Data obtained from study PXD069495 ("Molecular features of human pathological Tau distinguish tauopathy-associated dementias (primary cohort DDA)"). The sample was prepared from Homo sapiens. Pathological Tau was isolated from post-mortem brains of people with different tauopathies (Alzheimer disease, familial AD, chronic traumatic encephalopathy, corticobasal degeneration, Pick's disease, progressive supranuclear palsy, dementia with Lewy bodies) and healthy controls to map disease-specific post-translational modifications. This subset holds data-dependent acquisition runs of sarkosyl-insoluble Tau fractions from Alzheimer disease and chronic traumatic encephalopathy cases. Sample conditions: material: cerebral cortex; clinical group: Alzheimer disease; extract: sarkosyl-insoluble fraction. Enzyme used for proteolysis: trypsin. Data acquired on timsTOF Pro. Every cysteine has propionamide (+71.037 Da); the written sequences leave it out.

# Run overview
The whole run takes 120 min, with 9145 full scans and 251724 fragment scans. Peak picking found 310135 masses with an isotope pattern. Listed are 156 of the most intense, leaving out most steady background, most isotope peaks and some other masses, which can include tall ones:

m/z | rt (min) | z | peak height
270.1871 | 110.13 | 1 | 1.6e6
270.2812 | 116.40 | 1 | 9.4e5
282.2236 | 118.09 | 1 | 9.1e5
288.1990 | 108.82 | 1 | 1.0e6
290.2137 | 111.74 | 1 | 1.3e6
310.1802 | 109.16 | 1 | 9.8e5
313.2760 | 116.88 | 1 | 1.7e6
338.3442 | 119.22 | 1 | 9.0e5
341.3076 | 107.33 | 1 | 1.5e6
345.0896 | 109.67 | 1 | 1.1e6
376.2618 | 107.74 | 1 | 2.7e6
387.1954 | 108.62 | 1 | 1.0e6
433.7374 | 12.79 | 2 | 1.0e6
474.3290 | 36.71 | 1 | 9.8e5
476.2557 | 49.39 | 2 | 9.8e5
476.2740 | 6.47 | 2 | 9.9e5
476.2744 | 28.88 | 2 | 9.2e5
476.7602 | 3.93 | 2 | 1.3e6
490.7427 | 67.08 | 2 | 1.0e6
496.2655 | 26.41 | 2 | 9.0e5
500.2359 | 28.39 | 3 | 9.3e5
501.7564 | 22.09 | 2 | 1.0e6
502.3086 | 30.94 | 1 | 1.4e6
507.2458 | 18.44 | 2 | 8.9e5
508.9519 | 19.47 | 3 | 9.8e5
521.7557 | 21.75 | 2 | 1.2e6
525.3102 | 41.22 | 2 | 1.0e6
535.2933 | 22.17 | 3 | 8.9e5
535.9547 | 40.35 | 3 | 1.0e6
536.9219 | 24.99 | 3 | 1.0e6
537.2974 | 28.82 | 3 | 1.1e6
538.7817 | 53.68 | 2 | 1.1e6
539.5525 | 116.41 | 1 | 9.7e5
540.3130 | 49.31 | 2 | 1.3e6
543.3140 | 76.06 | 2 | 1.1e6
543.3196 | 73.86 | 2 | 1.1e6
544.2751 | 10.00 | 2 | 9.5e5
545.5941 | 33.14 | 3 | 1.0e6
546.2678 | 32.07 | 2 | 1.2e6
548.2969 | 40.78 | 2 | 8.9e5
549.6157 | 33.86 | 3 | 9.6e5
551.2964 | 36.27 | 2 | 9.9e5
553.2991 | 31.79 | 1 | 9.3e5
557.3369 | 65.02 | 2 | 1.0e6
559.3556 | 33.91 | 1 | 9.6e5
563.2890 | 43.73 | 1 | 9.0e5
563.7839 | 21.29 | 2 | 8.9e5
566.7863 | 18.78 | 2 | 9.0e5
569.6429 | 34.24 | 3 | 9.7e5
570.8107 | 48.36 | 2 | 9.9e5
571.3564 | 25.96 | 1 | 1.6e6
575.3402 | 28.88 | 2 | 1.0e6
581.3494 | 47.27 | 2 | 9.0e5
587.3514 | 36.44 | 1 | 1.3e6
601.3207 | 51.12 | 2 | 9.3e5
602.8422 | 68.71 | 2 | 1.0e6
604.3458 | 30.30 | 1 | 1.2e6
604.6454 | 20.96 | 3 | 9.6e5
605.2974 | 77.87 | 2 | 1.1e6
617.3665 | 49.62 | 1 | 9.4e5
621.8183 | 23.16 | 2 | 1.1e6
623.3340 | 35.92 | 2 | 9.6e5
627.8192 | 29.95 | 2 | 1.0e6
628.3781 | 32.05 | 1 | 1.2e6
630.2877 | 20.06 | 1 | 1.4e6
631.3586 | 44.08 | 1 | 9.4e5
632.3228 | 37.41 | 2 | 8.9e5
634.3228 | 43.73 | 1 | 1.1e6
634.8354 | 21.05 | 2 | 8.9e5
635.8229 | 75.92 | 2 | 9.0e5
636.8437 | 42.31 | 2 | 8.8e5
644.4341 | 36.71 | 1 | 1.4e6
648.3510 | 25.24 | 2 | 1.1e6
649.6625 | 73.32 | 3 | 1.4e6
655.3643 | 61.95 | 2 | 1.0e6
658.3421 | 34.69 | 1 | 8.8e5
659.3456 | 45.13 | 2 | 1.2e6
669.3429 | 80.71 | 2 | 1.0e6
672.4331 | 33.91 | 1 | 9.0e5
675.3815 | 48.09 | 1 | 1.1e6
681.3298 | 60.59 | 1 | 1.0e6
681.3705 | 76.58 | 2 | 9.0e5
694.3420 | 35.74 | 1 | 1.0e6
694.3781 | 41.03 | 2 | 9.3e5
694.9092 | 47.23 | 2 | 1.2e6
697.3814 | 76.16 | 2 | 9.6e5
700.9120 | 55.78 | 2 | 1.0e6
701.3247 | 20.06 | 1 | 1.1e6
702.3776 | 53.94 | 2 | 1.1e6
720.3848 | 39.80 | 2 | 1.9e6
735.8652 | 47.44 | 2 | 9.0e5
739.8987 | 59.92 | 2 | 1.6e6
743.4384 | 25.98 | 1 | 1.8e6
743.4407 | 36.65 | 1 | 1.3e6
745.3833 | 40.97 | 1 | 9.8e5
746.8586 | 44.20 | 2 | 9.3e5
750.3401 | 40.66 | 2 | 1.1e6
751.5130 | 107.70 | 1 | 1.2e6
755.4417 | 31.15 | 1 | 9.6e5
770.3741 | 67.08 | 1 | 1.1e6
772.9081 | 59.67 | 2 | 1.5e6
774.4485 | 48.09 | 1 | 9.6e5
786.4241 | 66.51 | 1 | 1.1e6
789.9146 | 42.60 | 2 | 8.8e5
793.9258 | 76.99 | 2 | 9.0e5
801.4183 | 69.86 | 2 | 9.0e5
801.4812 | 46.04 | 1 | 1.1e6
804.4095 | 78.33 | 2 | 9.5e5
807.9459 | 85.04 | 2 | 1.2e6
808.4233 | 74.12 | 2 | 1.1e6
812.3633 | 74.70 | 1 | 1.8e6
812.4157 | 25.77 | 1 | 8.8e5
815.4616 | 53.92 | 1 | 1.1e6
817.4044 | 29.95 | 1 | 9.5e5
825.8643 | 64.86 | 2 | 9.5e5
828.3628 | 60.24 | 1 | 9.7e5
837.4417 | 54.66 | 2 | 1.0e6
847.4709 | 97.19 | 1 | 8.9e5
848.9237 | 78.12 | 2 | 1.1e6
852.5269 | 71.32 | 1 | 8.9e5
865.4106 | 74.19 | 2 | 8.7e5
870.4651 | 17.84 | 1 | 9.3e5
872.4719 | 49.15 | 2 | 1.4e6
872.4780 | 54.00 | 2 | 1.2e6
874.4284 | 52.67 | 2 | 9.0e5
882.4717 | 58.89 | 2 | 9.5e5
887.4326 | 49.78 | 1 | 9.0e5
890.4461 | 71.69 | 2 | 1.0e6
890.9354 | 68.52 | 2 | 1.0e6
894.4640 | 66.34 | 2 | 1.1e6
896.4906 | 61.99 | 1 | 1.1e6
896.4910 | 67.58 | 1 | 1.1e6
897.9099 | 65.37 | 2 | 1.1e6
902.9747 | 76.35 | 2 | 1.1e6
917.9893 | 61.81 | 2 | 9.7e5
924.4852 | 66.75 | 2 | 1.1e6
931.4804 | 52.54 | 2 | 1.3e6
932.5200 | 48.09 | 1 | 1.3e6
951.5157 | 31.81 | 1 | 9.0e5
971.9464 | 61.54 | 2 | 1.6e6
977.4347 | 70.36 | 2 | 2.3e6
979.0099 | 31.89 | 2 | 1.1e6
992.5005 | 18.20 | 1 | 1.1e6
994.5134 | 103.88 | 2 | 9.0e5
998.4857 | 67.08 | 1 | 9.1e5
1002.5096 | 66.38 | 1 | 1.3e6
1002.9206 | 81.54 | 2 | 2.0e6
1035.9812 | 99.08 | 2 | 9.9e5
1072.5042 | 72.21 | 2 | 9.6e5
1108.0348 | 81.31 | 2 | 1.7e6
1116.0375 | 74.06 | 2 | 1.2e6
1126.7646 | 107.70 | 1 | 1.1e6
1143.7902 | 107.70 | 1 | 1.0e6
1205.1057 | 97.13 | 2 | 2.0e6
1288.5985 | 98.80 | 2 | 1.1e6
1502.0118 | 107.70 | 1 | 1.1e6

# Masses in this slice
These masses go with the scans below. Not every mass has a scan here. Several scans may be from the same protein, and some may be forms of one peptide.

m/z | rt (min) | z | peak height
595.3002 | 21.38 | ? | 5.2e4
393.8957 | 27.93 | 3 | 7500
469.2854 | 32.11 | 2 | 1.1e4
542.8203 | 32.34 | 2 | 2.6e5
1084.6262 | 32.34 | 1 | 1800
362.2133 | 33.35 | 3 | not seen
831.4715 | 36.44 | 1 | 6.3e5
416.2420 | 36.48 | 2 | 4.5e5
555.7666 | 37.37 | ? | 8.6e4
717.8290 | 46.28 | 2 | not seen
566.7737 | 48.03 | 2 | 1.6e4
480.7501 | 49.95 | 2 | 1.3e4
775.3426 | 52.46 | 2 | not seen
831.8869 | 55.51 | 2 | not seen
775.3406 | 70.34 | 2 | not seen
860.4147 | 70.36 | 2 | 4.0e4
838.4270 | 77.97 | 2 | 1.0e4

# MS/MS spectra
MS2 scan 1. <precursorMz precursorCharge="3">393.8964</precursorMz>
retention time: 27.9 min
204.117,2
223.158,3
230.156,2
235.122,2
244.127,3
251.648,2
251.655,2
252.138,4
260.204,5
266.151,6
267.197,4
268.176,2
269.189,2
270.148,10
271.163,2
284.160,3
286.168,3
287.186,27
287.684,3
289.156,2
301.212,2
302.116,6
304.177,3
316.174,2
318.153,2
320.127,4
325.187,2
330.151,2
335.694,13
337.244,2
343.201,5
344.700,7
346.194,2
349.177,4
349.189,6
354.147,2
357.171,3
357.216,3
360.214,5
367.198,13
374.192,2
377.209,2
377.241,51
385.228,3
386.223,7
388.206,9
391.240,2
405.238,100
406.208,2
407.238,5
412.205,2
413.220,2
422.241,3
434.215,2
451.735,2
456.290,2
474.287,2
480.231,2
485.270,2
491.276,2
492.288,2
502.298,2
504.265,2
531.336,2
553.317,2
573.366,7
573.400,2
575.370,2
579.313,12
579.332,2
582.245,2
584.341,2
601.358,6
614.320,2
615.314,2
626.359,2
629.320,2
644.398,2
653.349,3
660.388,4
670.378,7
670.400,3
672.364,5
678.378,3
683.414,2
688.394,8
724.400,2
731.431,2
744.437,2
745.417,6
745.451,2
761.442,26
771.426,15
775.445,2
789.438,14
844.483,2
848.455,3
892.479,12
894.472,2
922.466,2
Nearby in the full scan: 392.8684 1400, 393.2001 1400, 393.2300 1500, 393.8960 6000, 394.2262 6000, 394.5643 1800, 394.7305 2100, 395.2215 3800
Match: SKIYSVNLQK [70%]
Marked peaks:
* 251.655 = y(4)++
* 335.694 = y(6)-H2O++
* 344.700 = y(6)++
* 388.206 = b(7)-NH3++
* 485.270 = y(4)-NH3
* 492.288 = b(4)
* 502.298 = y(4)
* 579.313 = b(5)
* 584.341 = y(5)-NH3
* 601.358 = y(5)
* 670.378 = y(6)-H2O
* 678.378 = b(6)
* 688.394 = y(6)

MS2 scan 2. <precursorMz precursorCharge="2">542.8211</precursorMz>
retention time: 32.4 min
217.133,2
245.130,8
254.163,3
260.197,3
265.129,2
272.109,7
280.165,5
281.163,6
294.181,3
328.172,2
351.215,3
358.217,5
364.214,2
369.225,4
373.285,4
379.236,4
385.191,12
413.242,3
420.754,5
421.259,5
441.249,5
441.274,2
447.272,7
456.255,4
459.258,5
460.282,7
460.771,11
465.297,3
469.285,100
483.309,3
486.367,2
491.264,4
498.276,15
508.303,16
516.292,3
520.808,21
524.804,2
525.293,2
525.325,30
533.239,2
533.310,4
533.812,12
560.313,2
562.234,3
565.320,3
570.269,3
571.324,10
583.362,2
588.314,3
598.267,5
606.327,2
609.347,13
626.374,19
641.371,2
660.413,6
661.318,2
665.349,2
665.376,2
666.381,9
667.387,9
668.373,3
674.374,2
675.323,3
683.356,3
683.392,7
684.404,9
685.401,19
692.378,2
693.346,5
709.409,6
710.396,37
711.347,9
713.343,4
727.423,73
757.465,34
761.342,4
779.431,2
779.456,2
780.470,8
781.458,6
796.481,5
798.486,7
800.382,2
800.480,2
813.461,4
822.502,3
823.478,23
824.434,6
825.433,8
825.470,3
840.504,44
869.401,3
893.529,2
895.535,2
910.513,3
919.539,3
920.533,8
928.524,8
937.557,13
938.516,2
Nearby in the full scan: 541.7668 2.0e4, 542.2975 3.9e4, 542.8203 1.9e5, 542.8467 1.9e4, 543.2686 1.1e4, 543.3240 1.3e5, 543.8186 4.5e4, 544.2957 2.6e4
Match: FPITTPRPR [99%]
Marked peaks:
* 217.133 = a(2)
* 245.130 = b(2)
* 254.163 = y(2)-H2O
* 351.215 = internal PRP
* 358.217 = b(3)
* 364.214 = y(6)++
* 413.242 = internal PITT
* 420.754 = y(7)++
* 421.259 = y(7)++ isotope
* 441.249 = b(4)-H2O
* 456.255 = internal TTPR
* 459.258 = b(4)
* 460.282 = y(8)-H2O++
* 460.771 = y(8)-NH3++
* 469.285 = y(8)++
* 508.303 = y(4)-NH3
* 525.325 = y(4)
* 533.812 = parent-H2O++
* 560.313 = b(5)
* 609.347 = y(5)-NH3
* 626.374 = y(5)
* 709.409 = y(6)-H2O
* 710.396 = y(6)-NH3
* 727.423 = y(6)
* 813.461 = b(7)
* 822.502 = y(7)-H2O
* 823.478 = y(7)-NH3
* 840.504 = y(7)
* 910.513 = b(8)
* 919.539 = y(8)-H2O
* 920.533 = y(8)-NH3
* 937.557 = y(8)

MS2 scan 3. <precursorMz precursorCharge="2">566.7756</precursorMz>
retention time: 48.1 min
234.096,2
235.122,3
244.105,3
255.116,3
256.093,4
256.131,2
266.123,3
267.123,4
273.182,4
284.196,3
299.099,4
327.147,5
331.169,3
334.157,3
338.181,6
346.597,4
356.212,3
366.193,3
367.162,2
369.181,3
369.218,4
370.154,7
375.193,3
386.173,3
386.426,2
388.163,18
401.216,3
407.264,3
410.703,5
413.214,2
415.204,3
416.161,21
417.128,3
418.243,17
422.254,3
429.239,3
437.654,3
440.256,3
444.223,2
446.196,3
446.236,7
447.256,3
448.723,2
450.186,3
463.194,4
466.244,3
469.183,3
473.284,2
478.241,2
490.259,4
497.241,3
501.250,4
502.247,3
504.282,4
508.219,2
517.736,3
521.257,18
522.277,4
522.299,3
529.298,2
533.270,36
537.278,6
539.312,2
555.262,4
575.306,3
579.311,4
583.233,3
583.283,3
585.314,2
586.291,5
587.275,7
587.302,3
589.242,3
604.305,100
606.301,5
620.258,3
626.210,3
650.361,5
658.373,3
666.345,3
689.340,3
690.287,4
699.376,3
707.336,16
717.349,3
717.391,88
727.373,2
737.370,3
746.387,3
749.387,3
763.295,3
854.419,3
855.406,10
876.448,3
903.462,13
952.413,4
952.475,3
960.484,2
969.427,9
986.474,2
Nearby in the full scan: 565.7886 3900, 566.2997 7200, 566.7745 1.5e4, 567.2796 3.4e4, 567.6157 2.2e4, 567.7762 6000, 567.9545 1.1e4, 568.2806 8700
Match: DGGWLADGSVR [99%]
Marked peaks:
* 388.163 = a(4)
* 401.216 = y(4)-NH3
* 416.161 = b(4)
* 418.243 = y(4)
* 533.270 = y(5)
* 586.291 = y(6)-H2O
* 587.275 = y(6)-NH3
* 604.305 = y(6)
* 699.376 = y(7)-H2O
* 717.391 = y(7)
* 903.462 = y(8)
* 960.484 = y(9)

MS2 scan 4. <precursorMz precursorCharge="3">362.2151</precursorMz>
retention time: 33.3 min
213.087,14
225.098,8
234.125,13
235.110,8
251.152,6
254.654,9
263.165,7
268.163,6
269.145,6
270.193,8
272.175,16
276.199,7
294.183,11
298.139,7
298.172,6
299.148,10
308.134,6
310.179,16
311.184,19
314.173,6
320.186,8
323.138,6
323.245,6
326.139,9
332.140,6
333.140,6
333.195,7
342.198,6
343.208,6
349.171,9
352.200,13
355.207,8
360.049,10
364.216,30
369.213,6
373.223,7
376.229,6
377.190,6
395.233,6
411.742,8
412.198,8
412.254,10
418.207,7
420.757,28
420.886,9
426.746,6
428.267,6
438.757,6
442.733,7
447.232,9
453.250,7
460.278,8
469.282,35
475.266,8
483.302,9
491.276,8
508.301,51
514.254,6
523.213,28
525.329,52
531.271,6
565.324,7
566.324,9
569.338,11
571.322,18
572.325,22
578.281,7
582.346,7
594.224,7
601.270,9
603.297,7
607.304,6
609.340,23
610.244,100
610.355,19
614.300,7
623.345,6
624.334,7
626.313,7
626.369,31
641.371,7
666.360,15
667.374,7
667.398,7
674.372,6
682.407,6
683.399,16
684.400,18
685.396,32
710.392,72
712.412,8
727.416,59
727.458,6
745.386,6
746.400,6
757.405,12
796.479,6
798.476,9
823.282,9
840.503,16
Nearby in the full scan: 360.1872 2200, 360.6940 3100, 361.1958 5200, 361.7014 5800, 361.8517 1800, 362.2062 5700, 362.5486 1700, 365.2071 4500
Same neutral mass as scan 2, at another charge. The peaks in common include that scan's y(4), y(5), y(6), y(6)++, y(7), y(7)++ and y(8)++.
Match: FPITTPRPR [99%]
Marked peaks:
* 254.654 = y(4)-NH3++
* 263.165 = y(4)++
* 272.175 = y(2)
* 355.207 = y(6)-H2O++
* 364.216 = y(6)++
* 420.757 = y(7)++
* 428.267 = y(3)
* 460.278 = y(8)-H2O++
* 469.282 = y(8)++
* 508.301 = y(4)-NH3
* 525.329 = y(4)
* 609.340 = y(5)-NH3
* 626.369 = y(5)
* 710.392 = y(6)-NH3
* 727.416 = y(6)
* 840.503 = y(7)

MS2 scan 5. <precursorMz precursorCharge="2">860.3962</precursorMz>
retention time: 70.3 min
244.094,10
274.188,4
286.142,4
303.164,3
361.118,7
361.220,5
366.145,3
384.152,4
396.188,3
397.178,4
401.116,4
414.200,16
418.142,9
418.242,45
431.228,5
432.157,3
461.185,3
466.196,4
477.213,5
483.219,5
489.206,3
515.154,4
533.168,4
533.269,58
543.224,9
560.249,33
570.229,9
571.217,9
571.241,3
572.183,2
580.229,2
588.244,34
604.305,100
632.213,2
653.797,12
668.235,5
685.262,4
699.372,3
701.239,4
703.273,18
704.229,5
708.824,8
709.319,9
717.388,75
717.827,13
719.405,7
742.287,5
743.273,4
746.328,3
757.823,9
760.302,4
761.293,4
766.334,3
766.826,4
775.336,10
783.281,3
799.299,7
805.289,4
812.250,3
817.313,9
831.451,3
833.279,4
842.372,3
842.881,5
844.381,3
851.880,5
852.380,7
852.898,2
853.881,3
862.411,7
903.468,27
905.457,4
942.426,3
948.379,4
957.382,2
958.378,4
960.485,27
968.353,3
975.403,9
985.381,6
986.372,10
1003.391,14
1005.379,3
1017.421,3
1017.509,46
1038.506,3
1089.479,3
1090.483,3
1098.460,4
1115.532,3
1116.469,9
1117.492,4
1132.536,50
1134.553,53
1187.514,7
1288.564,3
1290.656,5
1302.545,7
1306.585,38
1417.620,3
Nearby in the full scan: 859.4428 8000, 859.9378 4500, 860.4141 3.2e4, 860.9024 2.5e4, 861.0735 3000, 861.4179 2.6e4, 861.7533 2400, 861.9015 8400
Against scan 3, the neutral mass is about 587.24 Da heavier. Shared peaks include that scan's y(4), y(5), y(6), y(7), y(8) and y(9). Moved by the same mass: that scan's b(4) to 1003.391 (b(9) here).
Match: GLDQCDGGWLADGSVR [99%]
Marked peaks:
* 244.094 = internal DQ
* 274.188 = y(2)
* 286.142 = b(3)
* 361.220 = y(3)
* 396.188 = b(4)-H2O
* 397.178 = b(4)-NH3
* 414.200 = b(4)
* 418.142 = internal DQC
* 418.242 = y(4)
* 533.168 = internal DQCD
* 533.269 = y(5)
* 560.249 = a(5)
* 570.229 = b(5)-H2O
* 571.217 = b(5)-NH3
* 588.244 = b(5)
* 604.305 = y(6)
* 653.797 = y(12)++
* 685.262 = b(6)-H2O
* 699.372 = y(7)-H2O
* 703.273 = b(6)
* 708.824 = y(13)-H2O++
* 709.319 = y(13)-NH3++
* 717.388 = y(7)
* 717.827 = y(13)++
* 742.287 = b(7)-H2O
* 743.273 = b(7)-NH3
* 760.302 = b(7)
* 766.334 = y(14)-H2O++
* 766.826 = y(14)-NH3++
* 775.336 = y(14)++
* 799.299 = b(8)-H2O
* 817.313 = b(8)
* 851.880 = parent-NH3++
* 852.380 = parent-NH3++ isotope
* 903.468 = y(8)
* 960.485 = y(9)
* 975.403 = a(9)
* 985.381 = b(9)-H2O
* 986.372 = b(9)-NH3
* 1003.391 = b(9)
* 1017.509 = y(10)
* 1098.460 = b(10)-H2O
* 1116.469 = b(10)
* 1132.536 = y(11)
* 1187.514 = b(11)
* 1288.564 = y(12)-H2O
* 1302.545 = b(12)
* 1306.585 = y(12)
* 1417.620 = y(13)-NH3

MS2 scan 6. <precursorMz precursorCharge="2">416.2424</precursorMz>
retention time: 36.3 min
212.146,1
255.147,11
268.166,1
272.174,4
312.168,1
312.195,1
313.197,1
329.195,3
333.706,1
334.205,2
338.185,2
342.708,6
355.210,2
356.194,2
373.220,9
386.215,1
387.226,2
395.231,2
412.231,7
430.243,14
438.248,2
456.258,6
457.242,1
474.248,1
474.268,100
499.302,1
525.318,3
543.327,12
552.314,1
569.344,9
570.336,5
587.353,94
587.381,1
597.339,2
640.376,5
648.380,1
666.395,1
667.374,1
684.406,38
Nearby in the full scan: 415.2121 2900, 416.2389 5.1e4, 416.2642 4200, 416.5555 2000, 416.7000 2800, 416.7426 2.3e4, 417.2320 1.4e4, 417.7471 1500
Relative to scan 4, this peptide measures about 253.15 Da lighter. The peaks in common include scan 4's y(2). Moved by the same mass, divided by the ion's charge: that scan's y(5) to 373.220 (y(3) here), y(6) to 474.268 (y(4) here), y(7) to 587.353 (y(5) here), y(8)++ to 342.708 (y(6)++ here).
Match: FPITTPR [99%]
Marked peaks:
* 255.147 = y(2)-NH3
* 272.174 = y(2)
* 312.195 = internal PIT
* 342.708 = y(6)++
* 355.210 = y(3)-H2O
* 356.194 = y(3)-NH3
* 373.220 = y(3)
* 456.258 = y(4)-H2O
* 457.242 = y(4)-NH3
* 474.268 = y(4)
* 569.344 = y(5)-H2O
* 587.353 = y(5)
* 666.395 = y(6)-H2O
* 667.374 = y(6)-NH3
* 684.406 = y(6)

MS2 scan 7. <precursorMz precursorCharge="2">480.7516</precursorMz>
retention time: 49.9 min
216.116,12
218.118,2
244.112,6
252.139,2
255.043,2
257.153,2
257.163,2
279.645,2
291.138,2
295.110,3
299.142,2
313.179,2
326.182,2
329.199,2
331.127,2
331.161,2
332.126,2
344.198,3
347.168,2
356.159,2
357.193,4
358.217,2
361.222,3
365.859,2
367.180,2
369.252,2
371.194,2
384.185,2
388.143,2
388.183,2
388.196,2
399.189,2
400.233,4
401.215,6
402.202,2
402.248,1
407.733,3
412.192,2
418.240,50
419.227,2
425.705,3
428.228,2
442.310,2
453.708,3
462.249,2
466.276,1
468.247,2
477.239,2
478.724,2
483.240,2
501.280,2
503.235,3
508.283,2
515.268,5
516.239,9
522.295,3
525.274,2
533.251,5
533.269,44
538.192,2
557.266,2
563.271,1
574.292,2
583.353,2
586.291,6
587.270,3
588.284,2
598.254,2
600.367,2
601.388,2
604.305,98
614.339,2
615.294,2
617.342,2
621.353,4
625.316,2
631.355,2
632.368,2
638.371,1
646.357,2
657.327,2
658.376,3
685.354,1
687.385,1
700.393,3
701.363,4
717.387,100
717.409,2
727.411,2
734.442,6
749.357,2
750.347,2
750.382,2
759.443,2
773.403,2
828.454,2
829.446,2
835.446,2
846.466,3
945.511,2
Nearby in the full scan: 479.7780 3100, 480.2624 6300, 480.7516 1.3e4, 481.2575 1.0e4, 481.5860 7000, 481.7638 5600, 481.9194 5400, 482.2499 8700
Against scan 3, this peptide measures about 172.05 Da lighter. The peaks in common include scan 3's y(4), y(5), y(6) and y(7). Moved by the same mass: scan 3's b(4) to 244.112 (b(2) here).
Match: GWLADGSVR [99%]
Marked peaks:
* 216.116 = a(2)
* 244.112 = b(2)
* 257.163 = y(2)-NH3
* 329.199 = a(3)
* 331.127 = internal ADGS
* 344.198 = y(3)-NH3
* 357.193 = b(3)
* 361.222 = y(3)
* 400.233 = y(4)-H2O
* 401.215 = y(4)-NH3
* 418.240 = y(4)
* 428.228 = b(4)
* 516.239 = y(5)-NH3
* 533.269 = y(5)
* 586.291 = y(6)-H2O
* 587.270 = y(6)-NH3
* 604.305 = y(6)
* 717.387 = y(7)

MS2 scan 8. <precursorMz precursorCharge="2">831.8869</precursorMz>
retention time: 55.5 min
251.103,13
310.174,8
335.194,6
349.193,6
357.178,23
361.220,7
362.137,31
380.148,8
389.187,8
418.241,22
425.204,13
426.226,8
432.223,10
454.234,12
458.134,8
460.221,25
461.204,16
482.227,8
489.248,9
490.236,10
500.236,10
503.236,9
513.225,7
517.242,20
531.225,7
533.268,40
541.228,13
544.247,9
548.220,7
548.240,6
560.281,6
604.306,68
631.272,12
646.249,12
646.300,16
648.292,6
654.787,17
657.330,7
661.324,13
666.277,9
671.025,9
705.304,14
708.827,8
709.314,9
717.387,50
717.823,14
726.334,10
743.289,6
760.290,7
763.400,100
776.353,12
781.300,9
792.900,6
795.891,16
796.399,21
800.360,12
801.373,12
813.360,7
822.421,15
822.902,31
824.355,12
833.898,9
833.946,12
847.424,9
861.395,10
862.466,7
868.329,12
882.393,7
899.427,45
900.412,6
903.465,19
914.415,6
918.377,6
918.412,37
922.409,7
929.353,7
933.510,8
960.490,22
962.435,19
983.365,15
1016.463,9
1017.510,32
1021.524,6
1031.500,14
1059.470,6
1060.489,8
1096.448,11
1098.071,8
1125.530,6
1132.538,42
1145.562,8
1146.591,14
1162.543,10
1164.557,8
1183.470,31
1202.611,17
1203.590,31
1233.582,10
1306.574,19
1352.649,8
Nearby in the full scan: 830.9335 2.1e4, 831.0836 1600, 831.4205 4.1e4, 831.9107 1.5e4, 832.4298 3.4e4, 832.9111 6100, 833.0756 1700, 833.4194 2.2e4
Relative to scan 5, the neutral mass is about 57.02 Da lighter. The peaks in common include that scan's y(6), y(7), y(8), y(9), y(10), y(11), y(12) and y(13)++. Shifted by that mass: that scan's b(4) to 357.178 (b(3) here), b(5) to 531.225 (b(4) here), b(6) to 646.249 (b(5) here), b(8) to 760.290 (b(7) here), b(10) to 1059.470 (b(9) here).
Match: LDQCDGGWLADGSVR [99%]
Marked peaks:
* 357.178 = b(3)
* 361.220 = y(3)
* 418.241 = y(4)
* 531.225 = b(4)
* 533.268 = y(5)
* 604.306 = y(6)
* 646.249 = b(5)
* 708.827 = y(13)-H2O++
* 709.314 = y(13)-NH3++
* 717.387 = y(7)
* 717.823 = y(13)++
* 760.290 = b(7)
* 903.465 = y(8)
* 929.353 = b(8)-NH3
* 960.490 = y(9)
* 1017.510 = y(10)
* 1059.470 = b(9)
* 1132.538 = y(11)
* 1306.574 = y(12)

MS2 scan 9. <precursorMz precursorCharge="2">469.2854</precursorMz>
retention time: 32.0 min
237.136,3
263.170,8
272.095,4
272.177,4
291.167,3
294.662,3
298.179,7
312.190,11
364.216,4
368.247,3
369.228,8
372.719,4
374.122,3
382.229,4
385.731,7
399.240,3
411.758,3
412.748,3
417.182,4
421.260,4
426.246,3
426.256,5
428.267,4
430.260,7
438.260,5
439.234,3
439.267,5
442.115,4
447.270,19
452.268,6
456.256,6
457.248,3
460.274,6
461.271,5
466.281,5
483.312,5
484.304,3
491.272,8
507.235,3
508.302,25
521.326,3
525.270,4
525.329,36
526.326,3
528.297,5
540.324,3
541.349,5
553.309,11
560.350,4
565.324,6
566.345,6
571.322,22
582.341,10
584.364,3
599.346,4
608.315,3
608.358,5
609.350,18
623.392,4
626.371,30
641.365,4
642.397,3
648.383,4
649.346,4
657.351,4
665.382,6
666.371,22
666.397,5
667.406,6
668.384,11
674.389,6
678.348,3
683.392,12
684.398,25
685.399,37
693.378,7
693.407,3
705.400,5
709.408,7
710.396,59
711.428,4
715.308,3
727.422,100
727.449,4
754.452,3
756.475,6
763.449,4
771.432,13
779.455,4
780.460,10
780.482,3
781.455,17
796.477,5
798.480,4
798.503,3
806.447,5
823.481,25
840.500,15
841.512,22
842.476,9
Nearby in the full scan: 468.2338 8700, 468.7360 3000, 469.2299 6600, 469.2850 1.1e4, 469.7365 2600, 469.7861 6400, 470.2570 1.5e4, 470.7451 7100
Against scan 4, the neutral mass is about 147.07 Da lighter. Shared peaks include scan 4's y(2), y(3), y(4), y(4)++, y(5), y(6), y(6)++ and y(7).
Match: PITTPRPR [99%]
Marked peaks:
* 263.170 = y(4)++
* 272.177 = y(2)
* 312.190 = b(3)
* 364.216 = y(6)++
* 382.229 = b(7)++
* 411.758 = y(7)-H2O++
* 428.267 = y(3)
* 456.256 = internal TTPR
* 460.274 = parent-H2O++
* 508.302 = y(4)-NH3
* 525.329 = y(4)
* 608.358 = y(5)-H2O
* 609.350 = y(5)-NH3
* 626.371 = y(5)
* 648.383 = b(6)-H2O
* 666.397 = b(6)
* 709.408 = y(6)-H2O
* 710.396 = y(6)-NH3
* 727.422 = y(6)
* 763.449 = b(7)
* 823.481 = y(7)-NH3
* 840.500 = y(7)

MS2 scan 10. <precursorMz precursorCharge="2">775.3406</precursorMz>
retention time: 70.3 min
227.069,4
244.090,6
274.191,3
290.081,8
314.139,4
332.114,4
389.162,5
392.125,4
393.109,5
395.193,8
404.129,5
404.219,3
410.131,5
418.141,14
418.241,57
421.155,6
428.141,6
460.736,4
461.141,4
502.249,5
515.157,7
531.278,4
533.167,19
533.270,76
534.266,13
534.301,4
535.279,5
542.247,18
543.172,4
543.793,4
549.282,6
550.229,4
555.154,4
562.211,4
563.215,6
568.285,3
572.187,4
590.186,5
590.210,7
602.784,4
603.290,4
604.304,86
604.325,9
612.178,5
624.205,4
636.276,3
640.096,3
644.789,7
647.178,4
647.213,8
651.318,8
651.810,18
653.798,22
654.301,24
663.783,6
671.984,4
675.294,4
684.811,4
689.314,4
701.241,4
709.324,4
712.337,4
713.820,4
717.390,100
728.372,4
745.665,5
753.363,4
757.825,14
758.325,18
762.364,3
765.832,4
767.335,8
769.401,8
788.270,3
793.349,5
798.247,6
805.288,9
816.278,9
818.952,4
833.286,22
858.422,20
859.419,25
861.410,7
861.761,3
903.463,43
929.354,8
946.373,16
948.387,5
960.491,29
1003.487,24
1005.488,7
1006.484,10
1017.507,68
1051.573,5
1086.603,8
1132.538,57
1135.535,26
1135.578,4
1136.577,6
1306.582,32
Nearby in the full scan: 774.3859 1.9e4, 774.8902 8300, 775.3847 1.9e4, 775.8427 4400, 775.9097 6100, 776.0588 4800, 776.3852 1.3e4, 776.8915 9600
Relative to scan 8, the neutral mass is about 113.09 Da lighter. Recurring here: scan 8's y(5), y(6), y(7), y(8), y(9), y(10), y(11) and y(12). Shifted by that mass: that scan's b(3) to 244.090 (b(2) here), b(4) to 418.141 (b(3) here), b(5) to 533.167 (b(4) here), b(7) to 647.213 (b(6) here), b(9) to 946.373 (b(8) here).
Match: DQCDGGWLADGSVR [99%]
Marked peaks:
* 227.069 = b(2)-NH3
* 244.090 = b(2)
* 274.191 = y(2)
* 290.081 = internal CD
* 418.141 = b(3)
* 418.241 = y(4)
* 515.157 = b(4)-H2O
* 533.167 = b(4)
* 533.270 = y(5)
* 572.187 = b(5)-H2O
* 590.186 = b(5)
* 604.304 = y(6)
* 644.789 = y(12)-H2O++
* 647.213 = b(6)
* 653.798 = y(12)++
* 654.301 = y(12)++ isotope
* 709.324 = y(13)-NH3++
* 717.390 = y(7)
* 833.286 = b(7)
* 903.463 = y(8)
* 929.354 = b(8)-NH3
* 946.373 = b(8)
* 960.491 = y(9)
* 1017.507 = y(10)
* 1132.538 = y(11)
* 1306.582 = y(12)

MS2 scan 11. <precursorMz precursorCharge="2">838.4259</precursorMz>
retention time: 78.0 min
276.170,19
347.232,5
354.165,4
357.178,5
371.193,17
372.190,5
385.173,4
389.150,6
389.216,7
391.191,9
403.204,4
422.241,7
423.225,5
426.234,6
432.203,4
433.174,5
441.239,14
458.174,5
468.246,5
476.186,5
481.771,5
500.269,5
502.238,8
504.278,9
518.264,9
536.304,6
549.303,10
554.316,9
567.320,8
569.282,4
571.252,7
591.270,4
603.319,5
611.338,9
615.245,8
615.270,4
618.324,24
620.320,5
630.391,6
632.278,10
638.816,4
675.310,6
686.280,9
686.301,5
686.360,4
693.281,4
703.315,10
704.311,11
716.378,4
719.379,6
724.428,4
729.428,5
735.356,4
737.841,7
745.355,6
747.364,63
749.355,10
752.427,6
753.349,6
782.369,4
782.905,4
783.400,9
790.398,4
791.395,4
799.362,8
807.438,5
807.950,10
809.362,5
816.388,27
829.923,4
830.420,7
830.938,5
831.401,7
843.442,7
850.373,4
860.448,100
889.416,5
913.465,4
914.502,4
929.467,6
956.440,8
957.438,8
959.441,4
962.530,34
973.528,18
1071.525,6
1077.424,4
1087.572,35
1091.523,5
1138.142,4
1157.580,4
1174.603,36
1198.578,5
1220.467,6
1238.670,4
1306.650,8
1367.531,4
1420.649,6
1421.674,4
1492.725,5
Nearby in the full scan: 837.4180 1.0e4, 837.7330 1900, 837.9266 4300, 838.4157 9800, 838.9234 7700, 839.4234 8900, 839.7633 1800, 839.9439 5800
Match: IAADMSNIIENLDTR [99%]
Marked peaks:
* 276.170 = y(2)
* 357.178 = internal IEN
* 371.193 = b(4)
* 389.150 = internal AADM
* 391.191 = y(3)
* 502.238 = b(5)
* 504.278 = y(4)
* 571.252 = b(6)-H2O
* 618.324 = y(5)
* 675.310 = a(7)
* 686.280 = b(7)-NH3
* 703.315 = b(7)
* 737.841 = y(13)-NH3++
* 747.364 = y(6)
* 799.362 = b(8)-NH3
* 816.388 = b(8)
* 829.923 = parent-NH3++
* 830.420 = parent-NH3++ isotope
* 860.448 = y(7)
* 929.467 = b(9)
* 973.528 = y(8)
* 1087.572 = y(9)
* 1157.580 = y(10)-NH3
* 1174.603 = y(10)
* 1420.649 = y(12)

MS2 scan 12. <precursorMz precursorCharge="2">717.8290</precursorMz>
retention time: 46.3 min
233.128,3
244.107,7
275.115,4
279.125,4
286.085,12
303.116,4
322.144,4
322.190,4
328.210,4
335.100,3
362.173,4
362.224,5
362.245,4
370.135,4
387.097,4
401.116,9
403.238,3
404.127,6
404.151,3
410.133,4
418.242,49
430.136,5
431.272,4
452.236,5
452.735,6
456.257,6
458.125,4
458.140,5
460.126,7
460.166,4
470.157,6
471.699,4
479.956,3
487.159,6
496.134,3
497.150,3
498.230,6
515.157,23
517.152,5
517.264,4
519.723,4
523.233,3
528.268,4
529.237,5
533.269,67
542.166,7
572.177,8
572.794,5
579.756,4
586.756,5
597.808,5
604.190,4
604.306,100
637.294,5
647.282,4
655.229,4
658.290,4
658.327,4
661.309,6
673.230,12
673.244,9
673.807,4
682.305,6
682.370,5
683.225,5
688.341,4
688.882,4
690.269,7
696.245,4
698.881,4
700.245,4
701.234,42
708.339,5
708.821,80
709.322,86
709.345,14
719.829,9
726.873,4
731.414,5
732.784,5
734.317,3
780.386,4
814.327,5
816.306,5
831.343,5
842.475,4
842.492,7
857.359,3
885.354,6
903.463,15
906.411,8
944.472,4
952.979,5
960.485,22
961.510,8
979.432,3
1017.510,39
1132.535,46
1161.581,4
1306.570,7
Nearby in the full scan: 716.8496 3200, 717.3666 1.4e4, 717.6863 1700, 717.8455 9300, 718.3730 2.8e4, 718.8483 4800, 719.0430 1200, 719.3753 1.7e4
Compared with scan 10, this peptide measures about 115.02 Da lighter. The peaks in common include scan 10's y(4), y(5), y(6), y(8), y(9), y(10), y(11) and y(12). Moved by the same mass: that scan's b(3) to 303.116 (b(2) here), b(8) to 831.343 (b(7) here).
Match: QCDGGWLADGSVR [99%]
Marked peaks:
* 244.107 = internal GW
* 275.115 = a(2)
* 286.085 = b(2)-NH3
* 303.116 = b(2)
* 401.116 = b(3)-NH3
* 418.242 = y(4)
* 452.236 = y(8)++
* 458.140 = b(4)-NH3
* 515.157 = b(5)-NH3
* 533.269 = y(5)
* 604.306 = y(6)
* 700.245 = b(6)-H2O
* 701.234 = b(6)-NH3
* 708.821 = parent-H2O++
* 709.322 = parent-NH3++
* 814.327 = b(7)-NH3
* 831.343 = b(7)
* 885.354 = b(8)-NH3
* 903.463 = y(8)
* 960.485 = y(9)
* 1017.510 = y(10)
* 1132.535 = y(11)
* 1306.570 = y(12)

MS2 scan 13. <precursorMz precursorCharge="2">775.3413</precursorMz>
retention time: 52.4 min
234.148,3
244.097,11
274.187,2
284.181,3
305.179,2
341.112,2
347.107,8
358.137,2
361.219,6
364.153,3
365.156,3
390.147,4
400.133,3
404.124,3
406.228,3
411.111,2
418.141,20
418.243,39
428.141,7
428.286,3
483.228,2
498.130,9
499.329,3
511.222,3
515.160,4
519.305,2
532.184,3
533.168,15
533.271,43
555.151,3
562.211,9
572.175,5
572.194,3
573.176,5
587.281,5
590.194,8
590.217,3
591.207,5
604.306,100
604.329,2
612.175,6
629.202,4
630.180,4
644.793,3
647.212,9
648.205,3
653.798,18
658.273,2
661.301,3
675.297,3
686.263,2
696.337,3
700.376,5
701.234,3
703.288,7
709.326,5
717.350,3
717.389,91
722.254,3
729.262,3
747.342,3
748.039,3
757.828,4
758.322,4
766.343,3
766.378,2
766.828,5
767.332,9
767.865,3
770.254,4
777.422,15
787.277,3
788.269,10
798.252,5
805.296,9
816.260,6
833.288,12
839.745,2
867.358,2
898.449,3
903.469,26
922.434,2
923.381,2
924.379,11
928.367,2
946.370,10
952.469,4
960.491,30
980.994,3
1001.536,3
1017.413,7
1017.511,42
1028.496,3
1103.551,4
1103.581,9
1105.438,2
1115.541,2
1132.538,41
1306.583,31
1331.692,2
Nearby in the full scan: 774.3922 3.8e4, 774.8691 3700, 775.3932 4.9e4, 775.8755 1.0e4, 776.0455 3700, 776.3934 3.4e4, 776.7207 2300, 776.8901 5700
The same precursor as scan 10, but 18 min earlier. Recurring here: that scan's y(6), y(7), y(8), y(9), y(10), y(11), y(12) and y(12)++.
Match: DQCDGGWLADGSVR [99%]
Marked peaks:
* 244.097 = b(2)
* 274.187 = y(2)
* 361.219 = y(3)
* 390.147 = a(3)
* 400.133 = b(3)-H2O
* 404.124 = internal CDGG
* 418.141 = b(3)
* 418.243 = y(4)
* 515.160 = b(4)-H2O
* 533.168 = b(4)
* 533.271 = y(5)
* 572.175 = b(5)-H2O
* 587.281 = y(6)-NH3
* 590.194 = b(5)
* 604.306 = y(6)
* 629.202 = b(6)-H2O
* 630.180 = b(6)-NH3
* 644.793 = y(12)-H2O++
* 647.212 = b(6)
* 653.798 = y(12)++
* 717.389 = y(7)
* 766.343 = parent-H2O++
* 766.828 = parent-NH3++
* 767.332 = parent-NH3++ isotope
* 805.296 = a(7)
* 816.260 = b(7)-NH3
* 833.288 = b(7)
* 903.469 = y(8)
* 928.367 = b(8)-H2O
* 946.370 = b(8)
* 960.491 = y(9)
* 1017.413 = b(9)
* 1017.511 = y(10)
* 1132.538 = y(11)
* 1306.583 = y(12)

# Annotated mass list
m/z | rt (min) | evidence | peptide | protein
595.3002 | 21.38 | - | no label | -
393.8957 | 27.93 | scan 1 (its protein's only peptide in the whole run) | SKIYSVNLQK (uncertain) | BRWD3, if the peptide is right (rests on one peptide)
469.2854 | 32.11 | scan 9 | PITTPRPR | HAPLN2
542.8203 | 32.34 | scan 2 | FPITTPRPR | HAPLN2
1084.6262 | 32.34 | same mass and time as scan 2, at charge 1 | FPITTPRPR | HAPLN2
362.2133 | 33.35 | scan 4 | FPITTPRPR | HAPLN2
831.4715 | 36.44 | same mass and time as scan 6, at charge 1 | FPITTPR | HAPLN2
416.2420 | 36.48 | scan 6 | FPITTPR | HAPLN2
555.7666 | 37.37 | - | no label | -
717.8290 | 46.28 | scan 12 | QCDGGWLADGSVR | HAPLN2
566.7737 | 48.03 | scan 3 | DGGWLADGSVR | HAPLN2
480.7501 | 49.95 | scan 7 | GWLADGSVR | HAPLN2 (or a close relative)
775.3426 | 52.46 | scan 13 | DQCDGGWLADGSVR | HAPLN2
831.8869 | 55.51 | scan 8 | LDQCDGGWLADGSVR | HAPLN2
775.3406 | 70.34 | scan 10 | DQCDGGWLADGSVR | HAPLN2
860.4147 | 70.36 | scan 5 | GLDQCDGGWLADGSVR | HAPLN2
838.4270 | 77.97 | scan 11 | IAADMSNIIENLDTR | PLD1

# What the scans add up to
- Scans 2, 3, 4, 5, 6, 7, 8, 9, 10, 12 and 13: 9 peptides of Hyaluronan and proteoglycan link protein 2 (HAPLN2, Q9GZV7). These scans cover residues 286-310 of its 340 residues. 1 of the peptides could also come from a close relative.